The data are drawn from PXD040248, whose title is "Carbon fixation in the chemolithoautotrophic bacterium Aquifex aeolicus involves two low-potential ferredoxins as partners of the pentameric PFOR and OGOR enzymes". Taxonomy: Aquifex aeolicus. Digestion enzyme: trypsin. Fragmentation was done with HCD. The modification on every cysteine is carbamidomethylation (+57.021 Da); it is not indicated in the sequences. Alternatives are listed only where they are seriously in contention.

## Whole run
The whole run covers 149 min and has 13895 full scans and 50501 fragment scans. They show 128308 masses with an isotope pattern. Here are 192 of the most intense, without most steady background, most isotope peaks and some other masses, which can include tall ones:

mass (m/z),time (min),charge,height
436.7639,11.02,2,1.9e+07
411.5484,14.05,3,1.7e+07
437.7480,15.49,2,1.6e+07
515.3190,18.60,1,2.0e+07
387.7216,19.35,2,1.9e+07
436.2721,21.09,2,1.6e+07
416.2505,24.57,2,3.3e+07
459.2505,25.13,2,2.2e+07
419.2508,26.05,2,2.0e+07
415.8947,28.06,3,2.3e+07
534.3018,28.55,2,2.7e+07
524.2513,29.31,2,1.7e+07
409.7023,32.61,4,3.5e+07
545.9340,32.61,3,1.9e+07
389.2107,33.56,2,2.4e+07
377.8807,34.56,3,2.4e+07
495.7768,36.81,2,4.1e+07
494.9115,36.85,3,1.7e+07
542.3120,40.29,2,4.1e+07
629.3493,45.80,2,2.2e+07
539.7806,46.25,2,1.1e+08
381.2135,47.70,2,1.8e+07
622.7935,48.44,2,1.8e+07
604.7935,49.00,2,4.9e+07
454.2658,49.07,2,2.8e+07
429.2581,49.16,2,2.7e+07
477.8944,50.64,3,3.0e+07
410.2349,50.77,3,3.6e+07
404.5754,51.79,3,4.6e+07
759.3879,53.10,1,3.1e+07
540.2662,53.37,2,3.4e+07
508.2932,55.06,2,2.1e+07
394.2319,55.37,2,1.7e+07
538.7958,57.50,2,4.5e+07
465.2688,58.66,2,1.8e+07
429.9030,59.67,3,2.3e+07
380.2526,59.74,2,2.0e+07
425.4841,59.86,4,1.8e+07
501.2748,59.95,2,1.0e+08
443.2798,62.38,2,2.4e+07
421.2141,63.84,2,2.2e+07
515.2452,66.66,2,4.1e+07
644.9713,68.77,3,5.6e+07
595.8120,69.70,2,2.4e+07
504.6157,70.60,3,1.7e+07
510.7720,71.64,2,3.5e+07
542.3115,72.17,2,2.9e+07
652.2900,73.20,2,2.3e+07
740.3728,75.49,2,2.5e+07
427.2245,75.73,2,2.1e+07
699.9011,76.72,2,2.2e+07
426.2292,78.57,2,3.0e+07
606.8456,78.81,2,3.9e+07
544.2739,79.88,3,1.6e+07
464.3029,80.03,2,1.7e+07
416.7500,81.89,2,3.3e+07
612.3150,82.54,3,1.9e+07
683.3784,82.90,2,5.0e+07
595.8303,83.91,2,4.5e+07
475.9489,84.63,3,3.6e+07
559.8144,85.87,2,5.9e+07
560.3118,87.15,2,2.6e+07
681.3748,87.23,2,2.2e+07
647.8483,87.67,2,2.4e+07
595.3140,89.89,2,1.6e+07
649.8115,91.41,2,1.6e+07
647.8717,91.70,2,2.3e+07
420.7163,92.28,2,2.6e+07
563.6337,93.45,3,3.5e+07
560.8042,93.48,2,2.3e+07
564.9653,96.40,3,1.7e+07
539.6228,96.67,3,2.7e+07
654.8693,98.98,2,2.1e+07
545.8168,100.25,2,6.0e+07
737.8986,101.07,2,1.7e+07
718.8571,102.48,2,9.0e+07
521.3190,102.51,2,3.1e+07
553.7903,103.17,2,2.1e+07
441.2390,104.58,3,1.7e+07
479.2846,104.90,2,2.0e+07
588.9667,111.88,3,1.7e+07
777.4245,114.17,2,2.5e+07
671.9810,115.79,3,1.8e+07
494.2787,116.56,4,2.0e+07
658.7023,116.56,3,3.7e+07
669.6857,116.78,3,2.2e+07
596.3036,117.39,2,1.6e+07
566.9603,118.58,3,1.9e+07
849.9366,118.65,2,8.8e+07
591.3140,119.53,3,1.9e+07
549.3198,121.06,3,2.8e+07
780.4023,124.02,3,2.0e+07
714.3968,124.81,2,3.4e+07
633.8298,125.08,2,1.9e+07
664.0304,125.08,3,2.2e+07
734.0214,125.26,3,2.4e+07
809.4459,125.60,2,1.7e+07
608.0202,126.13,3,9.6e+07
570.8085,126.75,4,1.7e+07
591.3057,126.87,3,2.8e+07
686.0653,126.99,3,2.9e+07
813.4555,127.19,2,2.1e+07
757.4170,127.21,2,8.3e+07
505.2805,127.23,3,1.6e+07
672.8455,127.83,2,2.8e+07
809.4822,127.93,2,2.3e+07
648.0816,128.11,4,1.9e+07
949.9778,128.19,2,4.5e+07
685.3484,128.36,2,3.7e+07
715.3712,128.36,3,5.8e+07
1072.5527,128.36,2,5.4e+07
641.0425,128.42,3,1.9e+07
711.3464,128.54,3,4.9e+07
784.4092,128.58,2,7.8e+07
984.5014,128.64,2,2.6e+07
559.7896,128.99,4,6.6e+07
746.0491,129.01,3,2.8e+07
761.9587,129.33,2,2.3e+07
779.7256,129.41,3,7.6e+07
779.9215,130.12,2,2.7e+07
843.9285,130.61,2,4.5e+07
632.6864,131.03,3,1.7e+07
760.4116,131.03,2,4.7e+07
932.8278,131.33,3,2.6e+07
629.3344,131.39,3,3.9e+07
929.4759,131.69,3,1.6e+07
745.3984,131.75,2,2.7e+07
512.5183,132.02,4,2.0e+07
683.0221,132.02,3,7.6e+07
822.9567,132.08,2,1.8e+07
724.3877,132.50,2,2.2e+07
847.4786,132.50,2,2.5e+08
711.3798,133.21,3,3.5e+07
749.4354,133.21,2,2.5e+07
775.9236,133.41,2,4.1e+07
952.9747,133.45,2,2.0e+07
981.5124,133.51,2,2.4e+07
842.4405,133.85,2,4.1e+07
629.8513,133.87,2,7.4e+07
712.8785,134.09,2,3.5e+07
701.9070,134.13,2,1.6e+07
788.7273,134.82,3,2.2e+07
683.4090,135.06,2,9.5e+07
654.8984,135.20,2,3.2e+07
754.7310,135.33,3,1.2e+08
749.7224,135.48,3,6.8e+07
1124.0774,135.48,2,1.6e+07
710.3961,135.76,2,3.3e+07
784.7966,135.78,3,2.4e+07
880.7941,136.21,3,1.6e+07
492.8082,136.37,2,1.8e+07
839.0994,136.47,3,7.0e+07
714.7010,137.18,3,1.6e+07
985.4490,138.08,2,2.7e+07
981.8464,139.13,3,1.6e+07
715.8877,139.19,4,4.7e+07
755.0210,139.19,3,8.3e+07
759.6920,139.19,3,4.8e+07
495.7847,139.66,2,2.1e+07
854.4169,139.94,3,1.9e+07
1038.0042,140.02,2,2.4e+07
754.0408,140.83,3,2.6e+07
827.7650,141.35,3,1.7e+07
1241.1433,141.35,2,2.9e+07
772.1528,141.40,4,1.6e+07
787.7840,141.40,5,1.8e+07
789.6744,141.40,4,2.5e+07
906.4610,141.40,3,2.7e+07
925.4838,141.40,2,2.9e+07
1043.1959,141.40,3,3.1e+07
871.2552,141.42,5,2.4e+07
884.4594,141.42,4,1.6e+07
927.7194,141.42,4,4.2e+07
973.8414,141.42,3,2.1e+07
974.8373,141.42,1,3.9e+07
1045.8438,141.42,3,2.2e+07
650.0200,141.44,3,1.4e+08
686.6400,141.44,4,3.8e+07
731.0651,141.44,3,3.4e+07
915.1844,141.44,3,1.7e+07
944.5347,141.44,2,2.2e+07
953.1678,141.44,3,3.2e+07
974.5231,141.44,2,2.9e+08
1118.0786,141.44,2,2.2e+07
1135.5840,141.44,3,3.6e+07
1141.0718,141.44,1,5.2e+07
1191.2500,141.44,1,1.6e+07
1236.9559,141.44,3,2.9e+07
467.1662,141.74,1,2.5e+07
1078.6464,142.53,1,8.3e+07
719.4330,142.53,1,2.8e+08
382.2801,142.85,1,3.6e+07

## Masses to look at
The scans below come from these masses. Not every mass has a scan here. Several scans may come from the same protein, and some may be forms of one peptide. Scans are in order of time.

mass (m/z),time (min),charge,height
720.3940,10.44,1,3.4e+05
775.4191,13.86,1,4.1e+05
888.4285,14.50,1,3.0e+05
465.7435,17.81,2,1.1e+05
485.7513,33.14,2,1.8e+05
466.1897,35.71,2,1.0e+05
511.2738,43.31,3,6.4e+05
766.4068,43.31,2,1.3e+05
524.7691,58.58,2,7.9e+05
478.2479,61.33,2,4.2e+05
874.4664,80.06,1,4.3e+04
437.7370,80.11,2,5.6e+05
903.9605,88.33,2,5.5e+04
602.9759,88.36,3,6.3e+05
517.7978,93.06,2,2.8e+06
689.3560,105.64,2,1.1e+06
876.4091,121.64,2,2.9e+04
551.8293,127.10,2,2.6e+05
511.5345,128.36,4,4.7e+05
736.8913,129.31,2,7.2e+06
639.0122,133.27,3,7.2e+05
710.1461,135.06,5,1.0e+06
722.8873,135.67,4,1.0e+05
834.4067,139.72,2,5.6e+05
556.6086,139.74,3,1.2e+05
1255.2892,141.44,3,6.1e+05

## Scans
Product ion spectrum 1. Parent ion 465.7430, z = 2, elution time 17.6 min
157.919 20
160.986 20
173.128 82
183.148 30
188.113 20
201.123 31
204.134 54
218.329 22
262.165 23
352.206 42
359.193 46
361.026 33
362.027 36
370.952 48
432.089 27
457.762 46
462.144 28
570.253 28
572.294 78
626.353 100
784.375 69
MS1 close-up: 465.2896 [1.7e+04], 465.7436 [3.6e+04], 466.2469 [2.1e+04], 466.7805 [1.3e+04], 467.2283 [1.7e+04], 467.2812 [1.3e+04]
Fragment annotation: b5 (572.294) | b7 (784.375) | y3 (359.193)
Call: RGWATPDK - 85%; alternatively other - 15%
Protein: DNA-directed DNA polymerase (dpbF, O67416)

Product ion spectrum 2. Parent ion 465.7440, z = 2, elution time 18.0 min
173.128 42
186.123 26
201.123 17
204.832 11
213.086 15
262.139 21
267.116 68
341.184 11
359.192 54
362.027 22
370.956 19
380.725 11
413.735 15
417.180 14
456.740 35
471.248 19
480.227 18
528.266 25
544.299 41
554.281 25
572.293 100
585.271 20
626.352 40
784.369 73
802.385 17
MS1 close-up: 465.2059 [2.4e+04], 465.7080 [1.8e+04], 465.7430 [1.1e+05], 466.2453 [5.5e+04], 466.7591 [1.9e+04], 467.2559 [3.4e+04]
Same precursor as scan 1 and at about the same time. Recurring here: scan 1's b5, b7 and y3.
Fragment annotation: b5 (572.293) | b7 (784.369) | y3 (359.192) | a5 (544.299) | p-H2O²⁺ (456.740) | b5-H2O (554.281) | y2 (262.139) | b4 (471.248) | int PD (213.086) | y3-H2O (341.184)
Call: RGWATPDK - 98%
Protein: DNA-directed DNA polymerase (dpbF, O67416)

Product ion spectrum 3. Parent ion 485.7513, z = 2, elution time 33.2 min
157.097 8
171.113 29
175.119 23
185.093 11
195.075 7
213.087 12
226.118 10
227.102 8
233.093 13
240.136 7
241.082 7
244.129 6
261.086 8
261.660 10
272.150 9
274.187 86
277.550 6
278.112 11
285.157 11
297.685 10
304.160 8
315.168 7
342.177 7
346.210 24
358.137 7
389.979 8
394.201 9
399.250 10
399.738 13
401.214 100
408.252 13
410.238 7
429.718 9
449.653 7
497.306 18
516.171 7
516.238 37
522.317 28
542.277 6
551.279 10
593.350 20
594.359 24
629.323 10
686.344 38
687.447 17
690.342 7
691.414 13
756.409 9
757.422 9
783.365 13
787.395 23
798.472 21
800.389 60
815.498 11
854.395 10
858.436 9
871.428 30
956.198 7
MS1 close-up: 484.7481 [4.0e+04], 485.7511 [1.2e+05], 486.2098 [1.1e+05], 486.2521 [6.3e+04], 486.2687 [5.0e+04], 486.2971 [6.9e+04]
Fragment annotation: y3 (401.214) | y7 (800.389) | y6 (686.344) | y4 (516.238) | y8 (871.428) | b2 (171.113) | y1 (175.119) | y7-NH3 (783.365) | int DP (213.087) | int DP-CO (185.093) | b3 (285.157) | y8-NH3 (854.395) | y5 (629.323) | int PE (227.102) | y2 (304.160) | b4 (342.177) | y5²⁺ (315.168)
Call: VANGLDPER - 99%
Protein: DNA-directed DNA polymerase (dpbF, O67416)

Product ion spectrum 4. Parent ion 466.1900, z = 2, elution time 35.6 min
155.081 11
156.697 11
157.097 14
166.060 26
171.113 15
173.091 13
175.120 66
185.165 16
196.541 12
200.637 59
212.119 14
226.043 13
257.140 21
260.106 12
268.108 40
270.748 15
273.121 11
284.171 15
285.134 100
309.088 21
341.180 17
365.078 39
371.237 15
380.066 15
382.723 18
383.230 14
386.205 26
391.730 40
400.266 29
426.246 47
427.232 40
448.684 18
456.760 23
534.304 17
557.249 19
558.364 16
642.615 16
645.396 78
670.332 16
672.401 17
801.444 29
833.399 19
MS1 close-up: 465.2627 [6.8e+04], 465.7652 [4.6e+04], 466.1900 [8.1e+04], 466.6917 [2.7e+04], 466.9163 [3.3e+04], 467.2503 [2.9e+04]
Fragment annotation: none
Call: no peptide assigned

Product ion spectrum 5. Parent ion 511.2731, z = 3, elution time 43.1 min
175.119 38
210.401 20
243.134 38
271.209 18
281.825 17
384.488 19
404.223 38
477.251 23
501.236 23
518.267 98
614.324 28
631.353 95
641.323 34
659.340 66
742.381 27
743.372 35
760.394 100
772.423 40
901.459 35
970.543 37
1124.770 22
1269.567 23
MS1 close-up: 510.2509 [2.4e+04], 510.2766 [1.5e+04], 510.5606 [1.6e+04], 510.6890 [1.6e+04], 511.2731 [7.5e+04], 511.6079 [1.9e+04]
Fragment annotation: y6 (760.394) | y4 (518.267) | y5 (631.353) | b7 (659.340) | b8 (772.423) | y1 (175.119) | y3 (404.223) | int LE (243.134) | y6-NH3 (743.372) | b9 (901.459) | b7-H2O (641.323) | y5-NH3 (614.324) | y6-H2O (742.381) | y4-NH3 (501.236)
Call: AKETGTALELNTQR - 90%
Protein: DNA-directed DNA polymerase (dpbF, O67416)

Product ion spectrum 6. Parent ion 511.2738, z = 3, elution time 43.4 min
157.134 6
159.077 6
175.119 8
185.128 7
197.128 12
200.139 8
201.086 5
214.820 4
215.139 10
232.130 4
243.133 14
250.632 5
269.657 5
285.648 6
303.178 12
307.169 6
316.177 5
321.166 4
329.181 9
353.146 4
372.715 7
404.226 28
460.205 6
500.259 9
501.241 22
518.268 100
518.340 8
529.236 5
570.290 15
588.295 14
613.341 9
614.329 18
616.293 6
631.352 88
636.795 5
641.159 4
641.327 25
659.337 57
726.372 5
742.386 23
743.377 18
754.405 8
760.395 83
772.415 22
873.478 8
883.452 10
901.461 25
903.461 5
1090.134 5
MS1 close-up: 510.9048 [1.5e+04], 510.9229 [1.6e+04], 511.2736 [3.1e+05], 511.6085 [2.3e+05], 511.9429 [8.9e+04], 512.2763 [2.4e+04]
The same precursor as scan 5 and at about the same time. Shared peaks include scan 5's b7, b8, b9, y1, y3, y4, y5 and y6.
Fragment annotation: y4 (518.268) | y5 (631.352) | y6 (760.395) | b7 (659.337) | y3 (404.226) | b7-H2O (641.327) | b9 (901.461) | y6-H2O (742.386) | b8 (772.415) | y4-NH3 (501.241) | y5-NH3 (614.329) | y6-NH3 (743.377) | b6-H2O (570.290) | int LE (243.133) | b6 (588.295) | y2 (303.178) | b9-H2O (883.452) | int LE-CO (215.139) | b3 (329.181) | y4-H2O (500.259) | y5-H2O (613.341) | b2 (200.139) | y1 (175.119) | b8-H2O (754.405) | y7 (873.478) | int AL (185.128) | int TG (159.077) | y5-H2O²⁺ (307.169) | b6-H2O²⁺ (285.648) | int AL-CO (157.134) | y5²⁺ (316.177) | y4-H2O²⁺ (250.632) | b7-H2O²⁺ (321.166)
Call: AKETGTALELNTQR - 99%
Protein: DNA-directed DNA polymerase (dpbF, O67416)

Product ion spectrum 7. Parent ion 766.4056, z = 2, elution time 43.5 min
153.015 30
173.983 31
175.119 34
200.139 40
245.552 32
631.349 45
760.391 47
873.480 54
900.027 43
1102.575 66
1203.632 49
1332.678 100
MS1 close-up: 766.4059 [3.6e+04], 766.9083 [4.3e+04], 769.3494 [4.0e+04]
The same neutral mass as scan 5, in a different charge state and at about the same time. Recurring here: scan 5's y1, y5 and y6.
Fragment annotation: y12 (1332.678) | y10 (1102.575) | y7 (873.480) | y11 (1203.632) | y6 (760.391) | y5 (631.349) | b2 (200.139) | y1 (175.119)
Call: AKETGTALELNTQR - 99%
Protein: DNA-directed DNA polymerase (dpbF, O67416)

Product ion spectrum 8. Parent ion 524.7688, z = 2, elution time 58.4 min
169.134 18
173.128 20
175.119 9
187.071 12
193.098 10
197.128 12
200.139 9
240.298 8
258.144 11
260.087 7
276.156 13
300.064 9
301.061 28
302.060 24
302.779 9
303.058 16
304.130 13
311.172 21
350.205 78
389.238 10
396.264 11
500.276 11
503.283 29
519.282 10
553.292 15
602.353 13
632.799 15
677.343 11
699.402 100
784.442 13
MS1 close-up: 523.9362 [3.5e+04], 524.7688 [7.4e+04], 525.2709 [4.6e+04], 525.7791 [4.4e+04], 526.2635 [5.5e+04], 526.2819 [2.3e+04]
Fragment annotation: y6 (699.402) | y6²⁺ (350.205) | y4 (503.283) | int PVN (311.172) | int PV-CO (169.134) | y5 (602.353) | y2 (276.156) | b2 (187.071) | int PV (197.128) | y2-H2O (258.144) | y3 (389.238)
Call: EGYPVNIEK - 99%
Protein: DNA-directed DNA polymerase (dpbF, O67416)

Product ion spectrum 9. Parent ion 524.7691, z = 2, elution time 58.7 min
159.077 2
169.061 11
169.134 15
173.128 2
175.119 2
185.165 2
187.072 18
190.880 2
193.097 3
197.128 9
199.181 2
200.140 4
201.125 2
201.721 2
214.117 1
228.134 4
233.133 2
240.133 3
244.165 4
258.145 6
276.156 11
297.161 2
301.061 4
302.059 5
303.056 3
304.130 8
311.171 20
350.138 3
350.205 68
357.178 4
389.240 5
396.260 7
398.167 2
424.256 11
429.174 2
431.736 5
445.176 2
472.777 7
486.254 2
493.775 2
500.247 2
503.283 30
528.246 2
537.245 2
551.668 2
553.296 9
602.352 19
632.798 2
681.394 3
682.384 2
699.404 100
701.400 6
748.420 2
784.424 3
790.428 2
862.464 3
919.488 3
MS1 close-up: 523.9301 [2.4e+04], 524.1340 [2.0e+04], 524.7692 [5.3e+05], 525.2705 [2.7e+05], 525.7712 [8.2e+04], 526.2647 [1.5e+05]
The same precursor as scan 8 and at about the same time. Recurring here: that scan's b2, y2, y3, y4, y5, y6 and y6²⁺.
Fragment annotation: y6 (699.404) | y6²⁺ (350.205) | y4 (503.283) | int PVN (311.171) | y5 (602.352) | b2 (187.072) | int PV-CO (169.134) | int PVNI (424.256) | b2-H2O (169.061) | y2 (276.156) | int PVNIE (553.296) | int PV (197.128) | y2-H2O (258.145) | y7²⁺ (431.736) | y3 (389.240) | int NIE (357.178) | int NI-CO (200.140) | int NI (228.134) | y7 (862.464) | b3 (350.138) | y6-H2O (681.394) | y8 (919.488) | b5-H2O (528.246) | b4-H2O (429.174) | y6-NH3 (682.384) | y4-NH3 (486.254) | a2 (159.077) | int VN (214.117)
Call: EGYPVNIEK - 99%
Protein: DNA-directed DNA polymerase (dpbF, O67416)

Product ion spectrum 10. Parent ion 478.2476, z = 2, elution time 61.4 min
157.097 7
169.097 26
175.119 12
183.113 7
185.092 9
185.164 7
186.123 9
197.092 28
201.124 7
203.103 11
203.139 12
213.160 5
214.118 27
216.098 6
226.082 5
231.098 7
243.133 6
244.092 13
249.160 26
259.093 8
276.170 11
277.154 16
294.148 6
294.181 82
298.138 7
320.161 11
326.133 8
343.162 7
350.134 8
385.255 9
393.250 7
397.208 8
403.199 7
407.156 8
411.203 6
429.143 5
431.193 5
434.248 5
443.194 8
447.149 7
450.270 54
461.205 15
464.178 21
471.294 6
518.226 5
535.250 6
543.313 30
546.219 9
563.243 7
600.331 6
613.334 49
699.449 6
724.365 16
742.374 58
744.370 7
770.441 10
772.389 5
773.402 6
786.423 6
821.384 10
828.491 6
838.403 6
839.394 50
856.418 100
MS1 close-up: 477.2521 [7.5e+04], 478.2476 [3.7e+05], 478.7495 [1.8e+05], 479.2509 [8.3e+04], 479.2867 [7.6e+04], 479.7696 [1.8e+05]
Fragment annotation: y7 (856.418) | y2 (294.181) | y6 (742.374) | y4 (450.270) | y7-NH3 (839.394) | y5 (613.334) | b2-NH3 (197.092) | b2 (214.118) | int NEYG (464.178) | y6-H2O (724.365) | y2-NH3 (277.154) | int NE (244.092) | int YGV (320.161) | y2-H2O (276.170) | b5-NH3 (546.219) | a2 (186.123) | int EYG (350.134) | int NEY (407.156) | b3-NH3 (326.133) | int GV (157.097) | b3 (343.162) | b5 (563.243) | y3 (393.250) | int NE-CO (216.098) | a5 (535.250) | y7-H2O (838.403) | int NE-H2O (226.082)
Call: VNEYGVFK - 99%
Protein: DNA-directed DNA polymerase (dpbF, O67416)

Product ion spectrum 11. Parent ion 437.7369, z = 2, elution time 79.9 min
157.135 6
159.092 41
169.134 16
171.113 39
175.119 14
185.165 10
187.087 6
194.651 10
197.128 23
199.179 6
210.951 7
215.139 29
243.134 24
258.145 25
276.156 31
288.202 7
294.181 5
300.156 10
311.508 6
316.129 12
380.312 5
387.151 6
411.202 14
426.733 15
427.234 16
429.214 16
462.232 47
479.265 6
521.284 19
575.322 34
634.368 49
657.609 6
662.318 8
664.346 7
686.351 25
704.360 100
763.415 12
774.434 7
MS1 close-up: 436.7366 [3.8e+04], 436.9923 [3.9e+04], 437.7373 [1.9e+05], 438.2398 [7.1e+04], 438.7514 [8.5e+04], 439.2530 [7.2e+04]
Fragment annotation: y5 (704.360) | y3 (462.232) | Imm-W (159.092) | b2 (171.113) | y4 (575.322) | y2 (276.156) | int IE-CO (215.139) | y5-H2O (686.351) | y2-H2O (258.145) | int IE (243.134) | int ELW (429.214) | int ELW-H2O (411.202) | int WE (316.129) | b3 (300.156)
Call: GIELWEK - 95%
Protein: DNA-directed DNA polymerase (dpbF, O67416)

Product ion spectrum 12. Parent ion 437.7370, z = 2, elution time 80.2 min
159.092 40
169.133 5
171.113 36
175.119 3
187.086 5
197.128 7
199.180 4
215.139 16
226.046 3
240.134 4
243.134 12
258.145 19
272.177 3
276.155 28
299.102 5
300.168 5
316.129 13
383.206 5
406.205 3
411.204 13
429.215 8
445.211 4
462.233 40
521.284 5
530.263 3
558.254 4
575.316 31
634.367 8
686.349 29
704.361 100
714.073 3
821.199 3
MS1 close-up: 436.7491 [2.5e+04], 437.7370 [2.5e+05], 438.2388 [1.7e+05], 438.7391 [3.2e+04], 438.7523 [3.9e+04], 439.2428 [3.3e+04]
The same precursor as scan 11 and at about the same time. The peaks in common include that scan's b2, y2, y3, y4 and y5.
Fragment annotation: y5 (704.361) | y3 (462.233) | Imm-W (159.092) | b2 (171.113) | y4 (575.316) | y5-H2O (686.349) | y2 (276.155) | y2-H2O (258.145) | int IE-CO (215.139) | int ELW-H2O (411.204) | int WE (316.129) | int IE (243.134) | int ELW (429.215) | int LW (300.168) | int ELWE (558.254) | y3-NH3 (445.211) | int LW-CO (272.177)
Call: GIELWEK - 99%
Protein: DNA-directed DNA polymerase (dpbF, O67416)

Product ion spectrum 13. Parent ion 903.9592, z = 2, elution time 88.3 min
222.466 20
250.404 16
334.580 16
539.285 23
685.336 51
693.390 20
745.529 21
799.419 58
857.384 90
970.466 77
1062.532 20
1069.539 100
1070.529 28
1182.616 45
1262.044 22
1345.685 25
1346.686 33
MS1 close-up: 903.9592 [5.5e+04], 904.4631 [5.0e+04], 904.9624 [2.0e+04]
Fragment annotation: y10 (1069.539) | y8 (857.384) | y9 (970.466) | y6 (685.336) | y11 (1182.616) | b12 (1346.686) | y12 (1345.685)
Call: LGYQYIVIGDHSQSAR - 90%
Protein: DNA-directed DNA polymerase (dpbF, O67416)

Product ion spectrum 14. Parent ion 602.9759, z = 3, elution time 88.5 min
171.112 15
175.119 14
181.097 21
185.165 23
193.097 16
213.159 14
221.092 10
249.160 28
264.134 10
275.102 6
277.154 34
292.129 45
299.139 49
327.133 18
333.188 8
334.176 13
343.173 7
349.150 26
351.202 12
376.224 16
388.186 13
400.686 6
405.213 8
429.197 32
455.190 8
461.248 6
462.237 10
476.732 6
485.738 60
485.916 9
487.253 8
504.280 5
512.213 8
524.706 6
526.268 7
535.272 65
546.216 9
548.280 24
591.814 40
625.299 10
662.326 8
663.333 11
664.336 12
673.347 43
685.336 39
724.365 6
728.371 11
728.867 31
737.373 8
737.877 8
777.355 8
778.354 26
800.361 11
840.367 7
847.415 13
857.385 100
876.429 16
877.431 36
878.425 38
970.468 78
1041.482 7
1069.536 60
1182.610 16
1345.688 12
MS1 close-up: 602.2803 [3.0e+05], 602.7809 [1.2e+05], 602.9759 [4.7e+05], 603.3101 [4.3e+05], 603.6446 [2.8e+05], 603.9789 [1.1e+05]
The same neutral mass as scan 13, in a different charge state and at about the same time. Recurring here: that scan's y6, y8, y9, y10, y11 and y12.
Fragment annotation: y8 (857.385) | y9 (970.468) | y10²⁺ (535.272) | y9²⁺ (485.738) | y10 (1069.536) | int YQ (292.129) | y12²⁺ (673.347) | y11²⁺ (591.814) | y6 (685.336) | int YI (277.154) | y8²⁺ (429.197) | b13-H2O²⁺ (728.867) | int YI-CO (249.160) | int GYQ (349.150) | y5 (548.280) | int IV-CO (185.165) | int YIV (376.224) | int GY-CO (193.097) | y11 (1182.610) | b2 (171.112) | int IV (213.159) | y1 (175.119) | y15²⁺ (847.415) | b3 (334.176) | y12-H2O²⁺ (664.336) | y12 (1345.688) | y7 (800.361) | y13-H2O²⁺ (728.371) | int YQ-CO (264.134) | b4 (462.237) | int GY (221.092) | b5 (625.299) | int GYQY (512.213) | b13²⁺ (737.877) | y13²⁺ (737.373) | int QYI (405.213) | y3 (333.188) | int YQY (455.190) | y8-NH3 (840.367) | y6²⁺ (343.173) | y10-H2O²⁺ (526.268) | y9-H2O²⁺ (476.732) | y7²⁺ (400.686) | y4 (461.248) | int QYIV (504.280)
Call: LGYQYIVIGDHSQSAR - 99%
Protein: DNA-directed DNA polymerase (dpbF, O67416)

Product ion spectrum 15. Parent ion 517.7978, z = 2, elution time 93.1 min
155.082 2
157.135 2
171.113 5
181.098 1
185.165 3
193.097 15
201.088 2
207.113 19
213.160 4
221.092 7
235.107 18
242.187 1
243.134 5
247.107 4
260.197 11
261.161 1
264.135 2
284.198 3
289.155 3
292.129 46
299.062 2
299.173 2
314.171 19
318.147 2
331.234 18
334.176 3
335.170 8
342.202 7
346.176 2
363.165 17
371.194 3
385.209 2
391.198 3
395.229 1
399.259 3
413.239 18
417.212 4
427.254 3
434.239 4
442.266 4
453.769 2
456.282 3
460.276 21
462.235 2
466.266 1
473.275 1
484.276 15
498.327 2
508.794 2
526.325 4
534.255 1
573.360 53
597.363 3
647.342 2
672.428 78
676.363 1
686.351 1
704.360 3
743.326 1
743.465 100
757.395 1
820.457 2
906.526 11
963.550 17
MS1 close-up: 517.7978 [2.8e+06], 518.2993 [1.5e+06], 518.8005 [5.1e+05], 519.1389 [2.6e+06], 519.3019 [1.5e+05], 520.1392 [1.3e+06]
Fragment annotation: y7 (743.465) | y6 (672.428) | y5 (573.360) | b3 (292.129) | y4 (460.276) | int LEA (314.171) | int YA-CO (207.113) | int AVLE (413.239) | y3 (331.234) | int YA (235.107) | b4 (363.165) | y9 (963.550) | int GY-CO (193.097) | y8 (906.526) | y2 (260.197) | a4 (335.170) | int GY (221.092) | int VLE (342.202) | int LE (243.134) | int AV (171.113) | a5 (434.239) | y4-H2O (442.266) | int VL (213.160) | b7 (704.360) | int LEAI (427.254) | int GYAV (391.198) | int AVL (284.198) | int VL-CO (185.165) | int YAV (334.176) | b5 (462.235) | p-H2O²⁺ (508.794) | y8²⁺ (453.769) | int EA (201.088) | a3 (264.135) | y9-H2O²⁺ (473.275) | b7-H2O (686.351) | y2-H2O (242.187) | a7 (676.363)
Call: AGYAVLEAIK - 99%
Protein: Carbamoyl phosphate synthase large chain, C-terminal section (carB2, O67233)

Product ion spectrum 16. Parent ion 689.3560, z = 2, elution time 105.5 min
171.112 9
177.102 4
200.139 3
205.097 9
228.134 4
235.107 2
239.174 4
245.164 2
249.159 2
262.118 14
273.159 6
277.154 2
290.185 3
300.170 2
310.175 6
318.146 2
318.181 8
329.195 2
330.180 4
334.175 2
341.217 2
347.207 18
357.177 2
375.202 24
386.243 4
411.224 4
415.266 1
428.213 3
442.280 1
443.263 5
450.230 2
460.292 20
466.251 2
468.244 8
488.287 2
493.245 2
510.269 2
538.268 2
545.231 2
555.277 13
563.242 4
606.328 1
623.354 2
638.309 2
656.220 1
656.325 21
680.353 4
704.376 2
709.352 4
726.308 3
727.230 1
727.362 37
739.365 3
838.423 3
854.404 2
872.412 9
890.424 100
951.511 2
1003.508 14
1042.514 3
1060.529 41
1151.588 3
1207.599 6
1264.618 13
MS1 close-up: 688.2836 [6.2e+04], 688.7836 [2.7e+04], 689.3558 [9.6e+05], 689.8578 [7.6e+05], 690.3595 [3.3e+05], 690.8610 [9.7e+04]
Fragment annotation: y8 (890.424) | y10 (1060.529) | y7 (727.362) | b4 (375.202) | y6 (656.325) | a5 (460.292) | a4 (347.207) | y9 (1003.508) | int GFG (262.118) | y5 (555.277) | y12 (1264.618) | int GF (205.097) | b2 (171.112) | y8-H2O (872.412) | y4 (468.244) | b3 (318.181) | y2 (310.175) | y11 (1207.599) | y3 (411.224) | int GF-CO (177.102) | y7-H2O (709.352) | p-H2O²⁺ (680.353) | y10-H2O (1042.514) | a3 (290.185) | int IY-CO (249.159) | y6-H2O (638.309) | int GIY (334.175) | int IY (277.154) | b5 (488.287) | b3-H2O (300.170) | int YA (235.107) | b7-H2O (704.376) | y4-H2O (450.230)
Call: LGFGIYATSGTYK - 99%
Protein: Carbamoyl phosphate synthase large chain, C-terminal section (carB2, O67233)

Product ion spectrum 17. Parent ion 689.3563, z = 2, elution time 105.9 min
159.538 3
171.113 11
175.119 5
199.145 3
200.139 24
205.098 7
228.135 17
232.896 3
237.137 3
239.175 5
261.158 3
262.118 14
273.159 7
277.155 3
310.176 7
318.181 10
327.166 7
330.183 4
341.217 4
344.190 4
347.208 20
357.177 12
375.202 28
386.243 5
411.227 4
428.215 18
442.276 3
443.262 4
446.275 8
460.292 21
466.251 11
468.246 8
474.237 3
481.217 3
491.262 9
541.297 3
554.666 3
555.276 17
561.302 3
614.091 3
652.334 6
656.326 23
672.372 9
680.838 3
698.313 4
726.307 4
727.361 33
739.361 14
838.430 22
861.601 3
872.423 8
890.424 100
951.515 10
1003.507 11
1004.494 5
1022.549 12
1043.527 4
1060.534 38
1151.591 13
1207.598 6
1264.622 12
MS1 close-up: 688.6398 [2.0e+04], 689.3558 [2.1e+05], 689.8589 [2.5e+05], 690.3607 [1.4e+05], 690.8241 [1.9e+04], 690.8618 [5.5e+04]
The same precursor as scan 16 and at about the same time. The peaks in common include scan 16's y5, y6, y7, y8, y9, y10, y11 and y12.
Fragment annotation: y8 (890.424) | y10 (1060.534) | y7 (727.361) | b4 (375.202) | y6 (656.326) | a4 (347.208) | y5 (555.276) | int GFG (262.118) | y12 (1264.622) | b2 (171.113) | y9 (1003.507) | b3 (318.181) | y8-H2O (872.423) | y4 (468.246) | int GF (205.098) | y2 (310.176) | y11 (1207.598) | y3 (411.227) | int IY (277.155) | p-NH3²⁺ (680.838)
Call: LGFGIYATSGTYK - 99%
Protein: Carbamoyl phosphate synthase large chain, C-terminal section (carB2, O67233)

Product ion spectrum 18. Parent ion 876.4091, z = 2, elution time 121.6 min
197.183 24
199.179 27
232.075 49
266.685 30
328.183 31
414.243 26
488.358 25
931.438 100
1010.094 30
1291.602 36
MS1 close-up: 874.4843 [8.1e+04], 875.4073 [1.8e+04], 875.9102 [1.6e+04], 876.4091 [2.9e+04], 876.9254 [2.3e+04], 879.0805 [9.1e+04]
Fragment annotation: y7 (931.438) | b2 (232.075) | y10 (1291.602)
Call: ACVQFNVPYYTTMR at M+2 - 60%; alternatively other - 40%
Protein: Carbamoyl phosphate synthase large chain, C-terminal section (carB2, O67233), if the peptide is right

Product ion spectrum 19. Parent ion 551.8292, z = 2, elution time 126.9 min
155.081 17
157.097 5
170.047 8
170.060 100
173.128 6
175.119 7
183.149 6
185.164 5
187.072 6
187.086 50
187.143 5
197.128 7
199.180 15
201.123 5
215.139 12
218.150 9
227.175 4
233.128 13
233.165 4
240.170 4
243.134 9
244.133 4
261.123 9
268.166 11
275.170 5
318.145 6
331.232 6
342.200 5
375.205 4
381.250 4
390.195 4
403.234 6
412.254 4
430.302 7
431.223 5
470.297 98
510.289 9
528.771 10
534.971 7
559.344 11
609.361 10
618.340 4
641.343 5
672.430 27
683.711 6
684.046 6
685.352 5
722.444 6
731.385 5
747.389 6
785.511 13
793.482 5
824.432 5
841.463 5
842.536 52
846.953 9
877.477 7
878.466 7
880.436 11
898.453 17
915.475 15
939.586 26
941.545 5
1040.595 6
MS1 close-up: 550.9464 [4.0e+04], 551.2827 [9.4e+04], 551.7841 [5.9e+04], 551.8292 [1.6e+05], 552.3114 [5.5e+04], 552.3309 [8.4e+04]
Fragment annotation: y9²⁺ (470.297) | y8 (842.536) | y6 (672.430) | y9 (939.586) | y7 (785.511) | a2 (233.128) | y5 (559.344) | int PGL (268.166) | int PGLLEV (609.361) | b2 (261.123) | y2 (218.150) | int PGLLE (510.289) | y4 (430.302) | b3 (318.145) | y3 (331.232) | a4 (403.234) | b4 (431.223) | y2-NH3 (201.123) | int LEV (342.200) | int PGLL (381.250)
Call: YPGLLEVLAK - 99%
Protein: DNA-directed DNA polymerase (dpbF, O67416)

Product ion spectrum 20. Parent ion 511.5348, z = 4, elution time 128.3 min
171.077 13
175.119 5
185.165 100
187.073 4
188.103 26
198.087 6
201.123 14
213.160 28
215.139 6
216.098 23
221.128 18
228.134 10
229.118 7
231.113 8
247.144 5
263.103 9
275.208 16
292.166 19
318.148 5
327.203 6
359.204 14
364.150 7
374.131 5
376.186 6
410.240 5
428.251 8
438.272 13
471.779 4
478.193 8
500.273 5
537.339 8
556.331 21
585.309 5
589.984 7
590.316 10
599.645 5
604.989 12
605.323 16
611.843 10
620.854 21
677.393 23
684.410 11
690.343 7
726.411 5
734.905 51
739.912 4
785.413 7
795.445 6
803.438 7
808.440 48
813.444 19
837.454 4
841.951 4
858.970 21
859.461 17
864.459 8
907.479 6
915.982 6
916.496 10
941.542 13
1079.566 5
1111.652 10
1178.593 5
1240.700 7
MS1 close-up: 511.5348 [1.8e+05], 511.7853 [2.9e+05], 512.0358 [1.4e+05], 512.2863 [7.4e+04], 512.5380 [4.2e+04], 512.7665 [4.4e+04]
Fragment annotation: a2 (185.165) | y12²⁺ (734.905) | y13²⁺ (808.440) | b2 (213.160) | int NT-CO (188.103) | y11²⁺ (677.393) | int NT (216.098) | y10²⁺ (620.854) | y9²⁺ (556.331) | y14²⁺ (858.970) | int YK (292.166) | y6 (813.444) | y2 (275.208) | int DL-CO (201.123) | y7 (941.542) | y3 (438.272) | y5 (684.410) | int IN (228.134) | y9 (1111.652) | y10-H2O²⁺ (611.843) | int FD (263.103) | b4 (428.251) | int NTFD (478.193) | y4 (537.339) | int TFD (364.150) | y10 (1240.700) | b6 (690.343) | b7 (803.438) | b7-H2O (785.413) | int DL (229.118) | b3 (327.203) | y15-NH3²⁺ (907.479) | y6-H2O (795.445) | int FDL (376.186) | int NT-H2O (198.087) | y15²⁺ (915.982) | b4-H2O (410.240) | int FV (247.144) | int EG (187.073)
Call: VINTFDLEGLKEFVYKK - 99%
Protein: DNA-directed DNA polymerase (dpbF, O67416)

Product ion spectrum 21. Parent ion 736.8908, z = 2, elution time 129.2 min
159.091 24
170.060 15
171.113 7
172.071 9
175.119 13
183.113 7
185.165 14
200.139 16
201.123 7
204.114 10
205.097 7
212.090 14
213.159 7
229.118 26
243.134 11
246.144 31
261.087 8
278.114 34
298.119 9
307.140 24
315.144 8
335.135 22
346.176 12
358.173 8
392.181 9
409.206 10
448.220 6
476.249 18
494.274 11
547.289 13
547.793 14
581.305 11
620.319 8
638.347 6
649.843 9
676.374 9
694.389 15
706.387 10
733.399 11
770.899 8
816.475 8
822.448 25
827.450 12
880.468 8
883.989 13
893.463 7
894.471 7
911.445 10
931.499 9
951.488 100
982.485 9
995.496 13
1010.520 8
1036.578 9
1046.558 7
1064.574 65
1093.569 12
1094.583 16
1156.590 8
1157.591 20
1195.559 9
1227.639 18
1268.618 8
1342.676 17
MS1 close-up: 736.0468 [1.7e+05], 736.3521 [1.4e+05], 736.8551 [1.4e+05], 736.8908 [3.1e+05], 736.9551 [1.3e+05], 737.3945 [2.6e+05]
Fragment annotation: b9 (951.488) | b10 (1064.574) | y2 (246.144) | y2-NH3 (229.118) | b8 (822.448) | b9²⁺ (476.249) | b11 (1227.639) | b7 (694.389) | b5 (494.274) | b6 (581.305) | y3 (409.206) | y3-NH3 (392.181) | b7-H2O (676.374) | a10 (1036.578) | b10-H2O (1046.558) | b2 (171.113)
Call: GLSVHSLQEIYNI - 99%
Protein: Carbamoyl phosphate synthase large chain, C-terminal section (carB2, O67233)

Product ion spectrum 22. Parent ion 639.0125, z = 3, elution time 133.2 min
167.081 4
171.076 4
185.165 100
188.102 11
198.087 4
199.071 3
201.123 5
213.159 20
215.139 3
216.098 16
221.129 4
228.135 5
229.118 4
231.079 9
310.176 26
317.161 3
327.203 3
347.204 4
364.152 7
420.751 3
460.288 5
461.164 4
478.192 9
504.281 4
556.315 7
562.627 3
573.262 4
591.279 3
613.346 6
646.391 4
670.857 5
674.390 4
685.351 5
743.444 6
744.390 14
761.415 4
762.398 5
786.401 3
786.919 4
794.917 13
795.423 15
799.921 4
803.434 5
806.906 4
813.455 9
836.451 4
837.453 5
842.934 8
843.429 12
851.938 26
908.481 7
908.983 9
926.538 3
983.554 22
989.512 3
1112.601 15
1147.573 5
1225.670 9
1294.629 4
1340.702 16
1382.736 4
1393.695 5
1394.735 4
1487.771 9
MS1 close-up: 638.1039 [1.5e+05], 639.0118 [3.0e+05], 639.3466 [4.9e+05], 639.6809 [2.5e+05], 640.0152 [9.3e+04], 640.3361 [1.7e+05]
Relative to scan 20, the neutral mass is about 128.09 Da lighter. Recurring here: scan 20's b2, b3 and b7. Moved by the same mass: that scan's y3 to 310.176 (y2 here), y5 to 556.315 (y4 here), y6 to 685.351 (y5 here), y7 to 813.455 (y6 here), y9 to 983.554 (y8 here).
Fragment annotation: a2 (185.165) | y2 (310.176) | y14²⁺ (851.938) | y8 (983.554) | b2 (213.159) | int NT (216.098) | y11 (1340.702) | y9 (1112.601) | y13²⁺+i (795.423) | y12²⁺ (744.390) | y13²⁺ (794.917) | y14-NH3²⁺ (843.429) | int NT-CO (188.102) | y15²⁺+i (908.983) | y12 (1487.771) | y10 (1225.670) | y6 (813.455) | int NTFD (478.192) | y14-H2O²⁺ (842.934) | int TFD (364.152) | y15²⁺ (908.481) | y4 (556.315) | y10²⁺ (613.346) | b7 (803.434) | y5 (685.351) | int IN (228.135) | y11²⁺ (670.857) | int DL-CO (201.123) | int KEFV (504.281) | int NT-H2O (198.087) | int DL (229.118) | b3 (327.203) | y7 (926.538) | b7-NH3 (786.401)
Call: VINTFDLEGLKEFVYK - 99%
Protein: DNA-directed DNA polymerase (dpbF, O67416)

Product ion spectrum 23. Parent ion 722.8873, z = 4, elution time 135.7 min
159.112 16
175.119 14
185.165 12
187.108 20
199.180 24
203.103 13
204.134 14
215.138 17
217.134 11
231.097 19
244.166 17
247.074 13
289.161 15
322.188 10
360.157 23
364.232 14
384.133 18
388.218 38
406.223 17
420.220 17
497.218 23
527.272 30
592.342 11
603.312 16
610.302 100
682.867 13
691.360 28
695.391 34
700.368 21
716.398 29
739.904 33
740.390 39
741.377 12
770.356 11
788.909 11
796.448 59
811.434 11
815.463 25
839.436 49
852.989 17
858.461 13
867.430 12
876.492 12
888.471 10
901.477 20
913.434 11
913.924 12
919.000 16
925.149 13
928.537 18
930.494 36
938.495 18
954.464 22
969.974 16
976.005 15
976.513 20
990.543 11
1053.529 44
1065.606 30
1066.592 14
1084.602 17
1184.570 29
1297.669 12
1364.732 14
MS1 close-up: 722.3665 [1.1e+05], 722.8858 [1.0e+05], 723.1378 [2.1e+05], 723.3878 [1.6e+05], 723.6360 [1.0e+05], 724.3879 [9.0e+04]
Fragment annotation: y15²⁺ (796.448) | b8 (839.436) | b10 (1053.529) | y4 (388.218) | y26³⁺ (930.494) | y14²⁺ (739.904) | b10²⁺ (527.272) | y10 (1065.606) | y7 (716.398) | b11 (1184.570) | y8 (815.463) | int DMI (360.157) | b2 (187.108) | y18²⁺+i (976.513) | y25³⁺ (901.477) | b9 (938.495) | y9 (928.537) | b8²⁺ (420.220) | y16²⁺ (852.989) | a2 (159.112) | y6 (603.312) | y18²⁺ (976.005) | int IHL (364.232) | y13 (1364.732) | y2 (204.134) | y20-NH3²⁺ (1066.592) | y24³⁺ (858.461) | int DM (247.074) | y13²⁺ (682.867) | b12 (1297.669)
Call: VSEGRPNVVDMIINGEIHLVINTPSGK - 99%
Protein: Carbamoyl phosphate synthase large chain, C-terminal section (carB2, O67233)

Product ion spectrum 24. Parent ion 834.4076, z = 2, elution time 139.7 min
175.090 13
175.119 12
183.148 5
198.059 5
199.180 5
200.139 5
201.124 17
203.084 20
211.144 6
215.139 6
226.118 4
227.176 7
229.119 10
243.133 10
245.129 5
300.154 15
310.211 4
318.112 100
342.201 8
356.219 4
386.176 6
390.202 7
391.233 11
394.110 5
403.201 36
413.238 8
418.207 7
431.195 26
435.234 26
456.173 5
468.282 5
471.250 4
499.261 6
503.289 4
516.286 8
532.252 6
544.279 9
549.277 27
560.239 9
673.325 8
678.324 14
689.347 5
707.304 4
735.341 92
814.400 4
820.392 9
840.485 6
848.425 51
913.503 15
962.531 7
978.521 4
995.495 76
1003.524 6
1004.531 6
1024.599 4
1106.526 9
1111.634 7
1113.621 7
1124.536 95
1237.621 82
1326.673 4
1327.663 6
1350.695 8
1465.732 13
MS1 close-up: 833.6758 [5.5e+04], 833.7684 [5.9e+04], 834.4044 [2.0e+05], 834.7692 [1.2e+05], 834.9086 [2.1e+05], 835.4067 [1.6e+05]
Fragment annotation: b3 (318.112) | y9 (1124.536) | y6 (735.341) | y10 (1237.621) | y8 (995.495) | y7 (848.425) | a4 (403.201) | y4 (549.277) | y3 (435.234) | b4 (431.195) | b2 (203.084) | int DI-CO (201.124) | int ADI (300.154) | y5 (678.324) | y12 (1465.732) | a2 (175.090) | y1 (175.119) | int DI (229.119) | int LE (243.133) | b7 (820.392) | b5 (544.279) | y9-H2O (1106.526) | int ADIL (413.238) | int DIL (342.201) | a5 (516.286) | y11 (1350.695) | b6 (673.325) | y3-NH3 (418.207) | int LEF (390.202) | int IL (227.176) | y4-NH3 (532.252) | int LE-CO (215.139) | int IL-CO (199.180) | int ILEF (503.289) | int ILE (356.219)
Call: MADILEFLGENPYR - 99%
Protein: DNA-directed DNA polymerase (dpbF, O67416)

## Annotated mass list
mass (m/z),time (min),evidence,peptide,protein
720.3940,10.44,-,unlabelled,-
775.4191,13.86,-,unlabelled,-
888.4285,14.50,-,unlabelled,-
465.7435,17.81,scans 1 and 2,RGWATPDK,dpbF
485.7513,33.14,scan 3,VANGLDPER,dpbF
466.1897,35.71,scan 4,unlabelled,-
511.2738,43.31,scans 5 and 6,AKETGTALELNTQR,dpbF
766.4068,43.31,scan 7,AKETGTALELNTQR,dpbF
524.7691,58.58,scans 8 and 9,EGYPVNIEK,dpbF
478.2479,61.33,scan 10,VNEYGVFK,dpbF
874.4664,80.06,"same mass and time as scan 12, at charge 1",GIELWEK,dpbF
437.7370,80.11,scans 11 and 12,GIELWEK,dpbF
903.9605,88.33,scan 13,LGYQYIVIGDHSQSAR,dpbF
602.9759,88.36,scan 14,LGYQYIVIGDHSQSAR,dpbF
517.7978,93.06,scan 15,AGYAVLEAIK,carB2
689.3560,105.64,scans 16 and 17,LGFGIYATSGTYK,carB2
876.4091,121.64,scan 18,ACVQFNVPYYTTMR at M+2 (uncertain),"carB2, if the peptide is right"
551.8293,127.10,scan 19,YPGLLEVLAK,dpbF
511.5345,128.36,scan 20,VINTFDLEGLKEFVYKK,dpbF
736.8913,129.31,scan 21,GLSVHSLQEIYNI,carB2
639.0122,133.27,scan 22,VINTFDLEGLKEFVYK,dpbF
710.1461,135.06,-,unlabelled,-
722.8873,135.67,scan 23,VSEGRPNVVDMIINGEIHLVINTPSGK,carB2
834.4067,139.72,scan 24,MADILEFLGENPYR,dpbF
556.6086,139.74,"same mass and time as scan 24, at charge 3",MADILEFLGENPYR,dpbF
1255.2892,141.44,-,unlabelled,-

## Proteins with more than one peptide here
- Scans 1, 2, 3, 5, 6, 7, 8, 9, 10, 11, 12, 13, 14, 19, 20, 22 and 24: 11 peptides of DNA-directed DNA polymerase (dpbF, O67416). These scans cover residues 15-28, 147-153, 221-230, 283-290, 369-393, 482-490, 495-508 and 550-574 of its 581 residues.
- Scans 15, 16, 17, 21 and 23: 4 peptides of Carbamoyl phosphate synthase large chain, C-terminal section (carB2, O67233). These scans cover residues 426-438, 453-479, 505-514 and 525-537 of its 537 residues. Scan 18 may belong here too.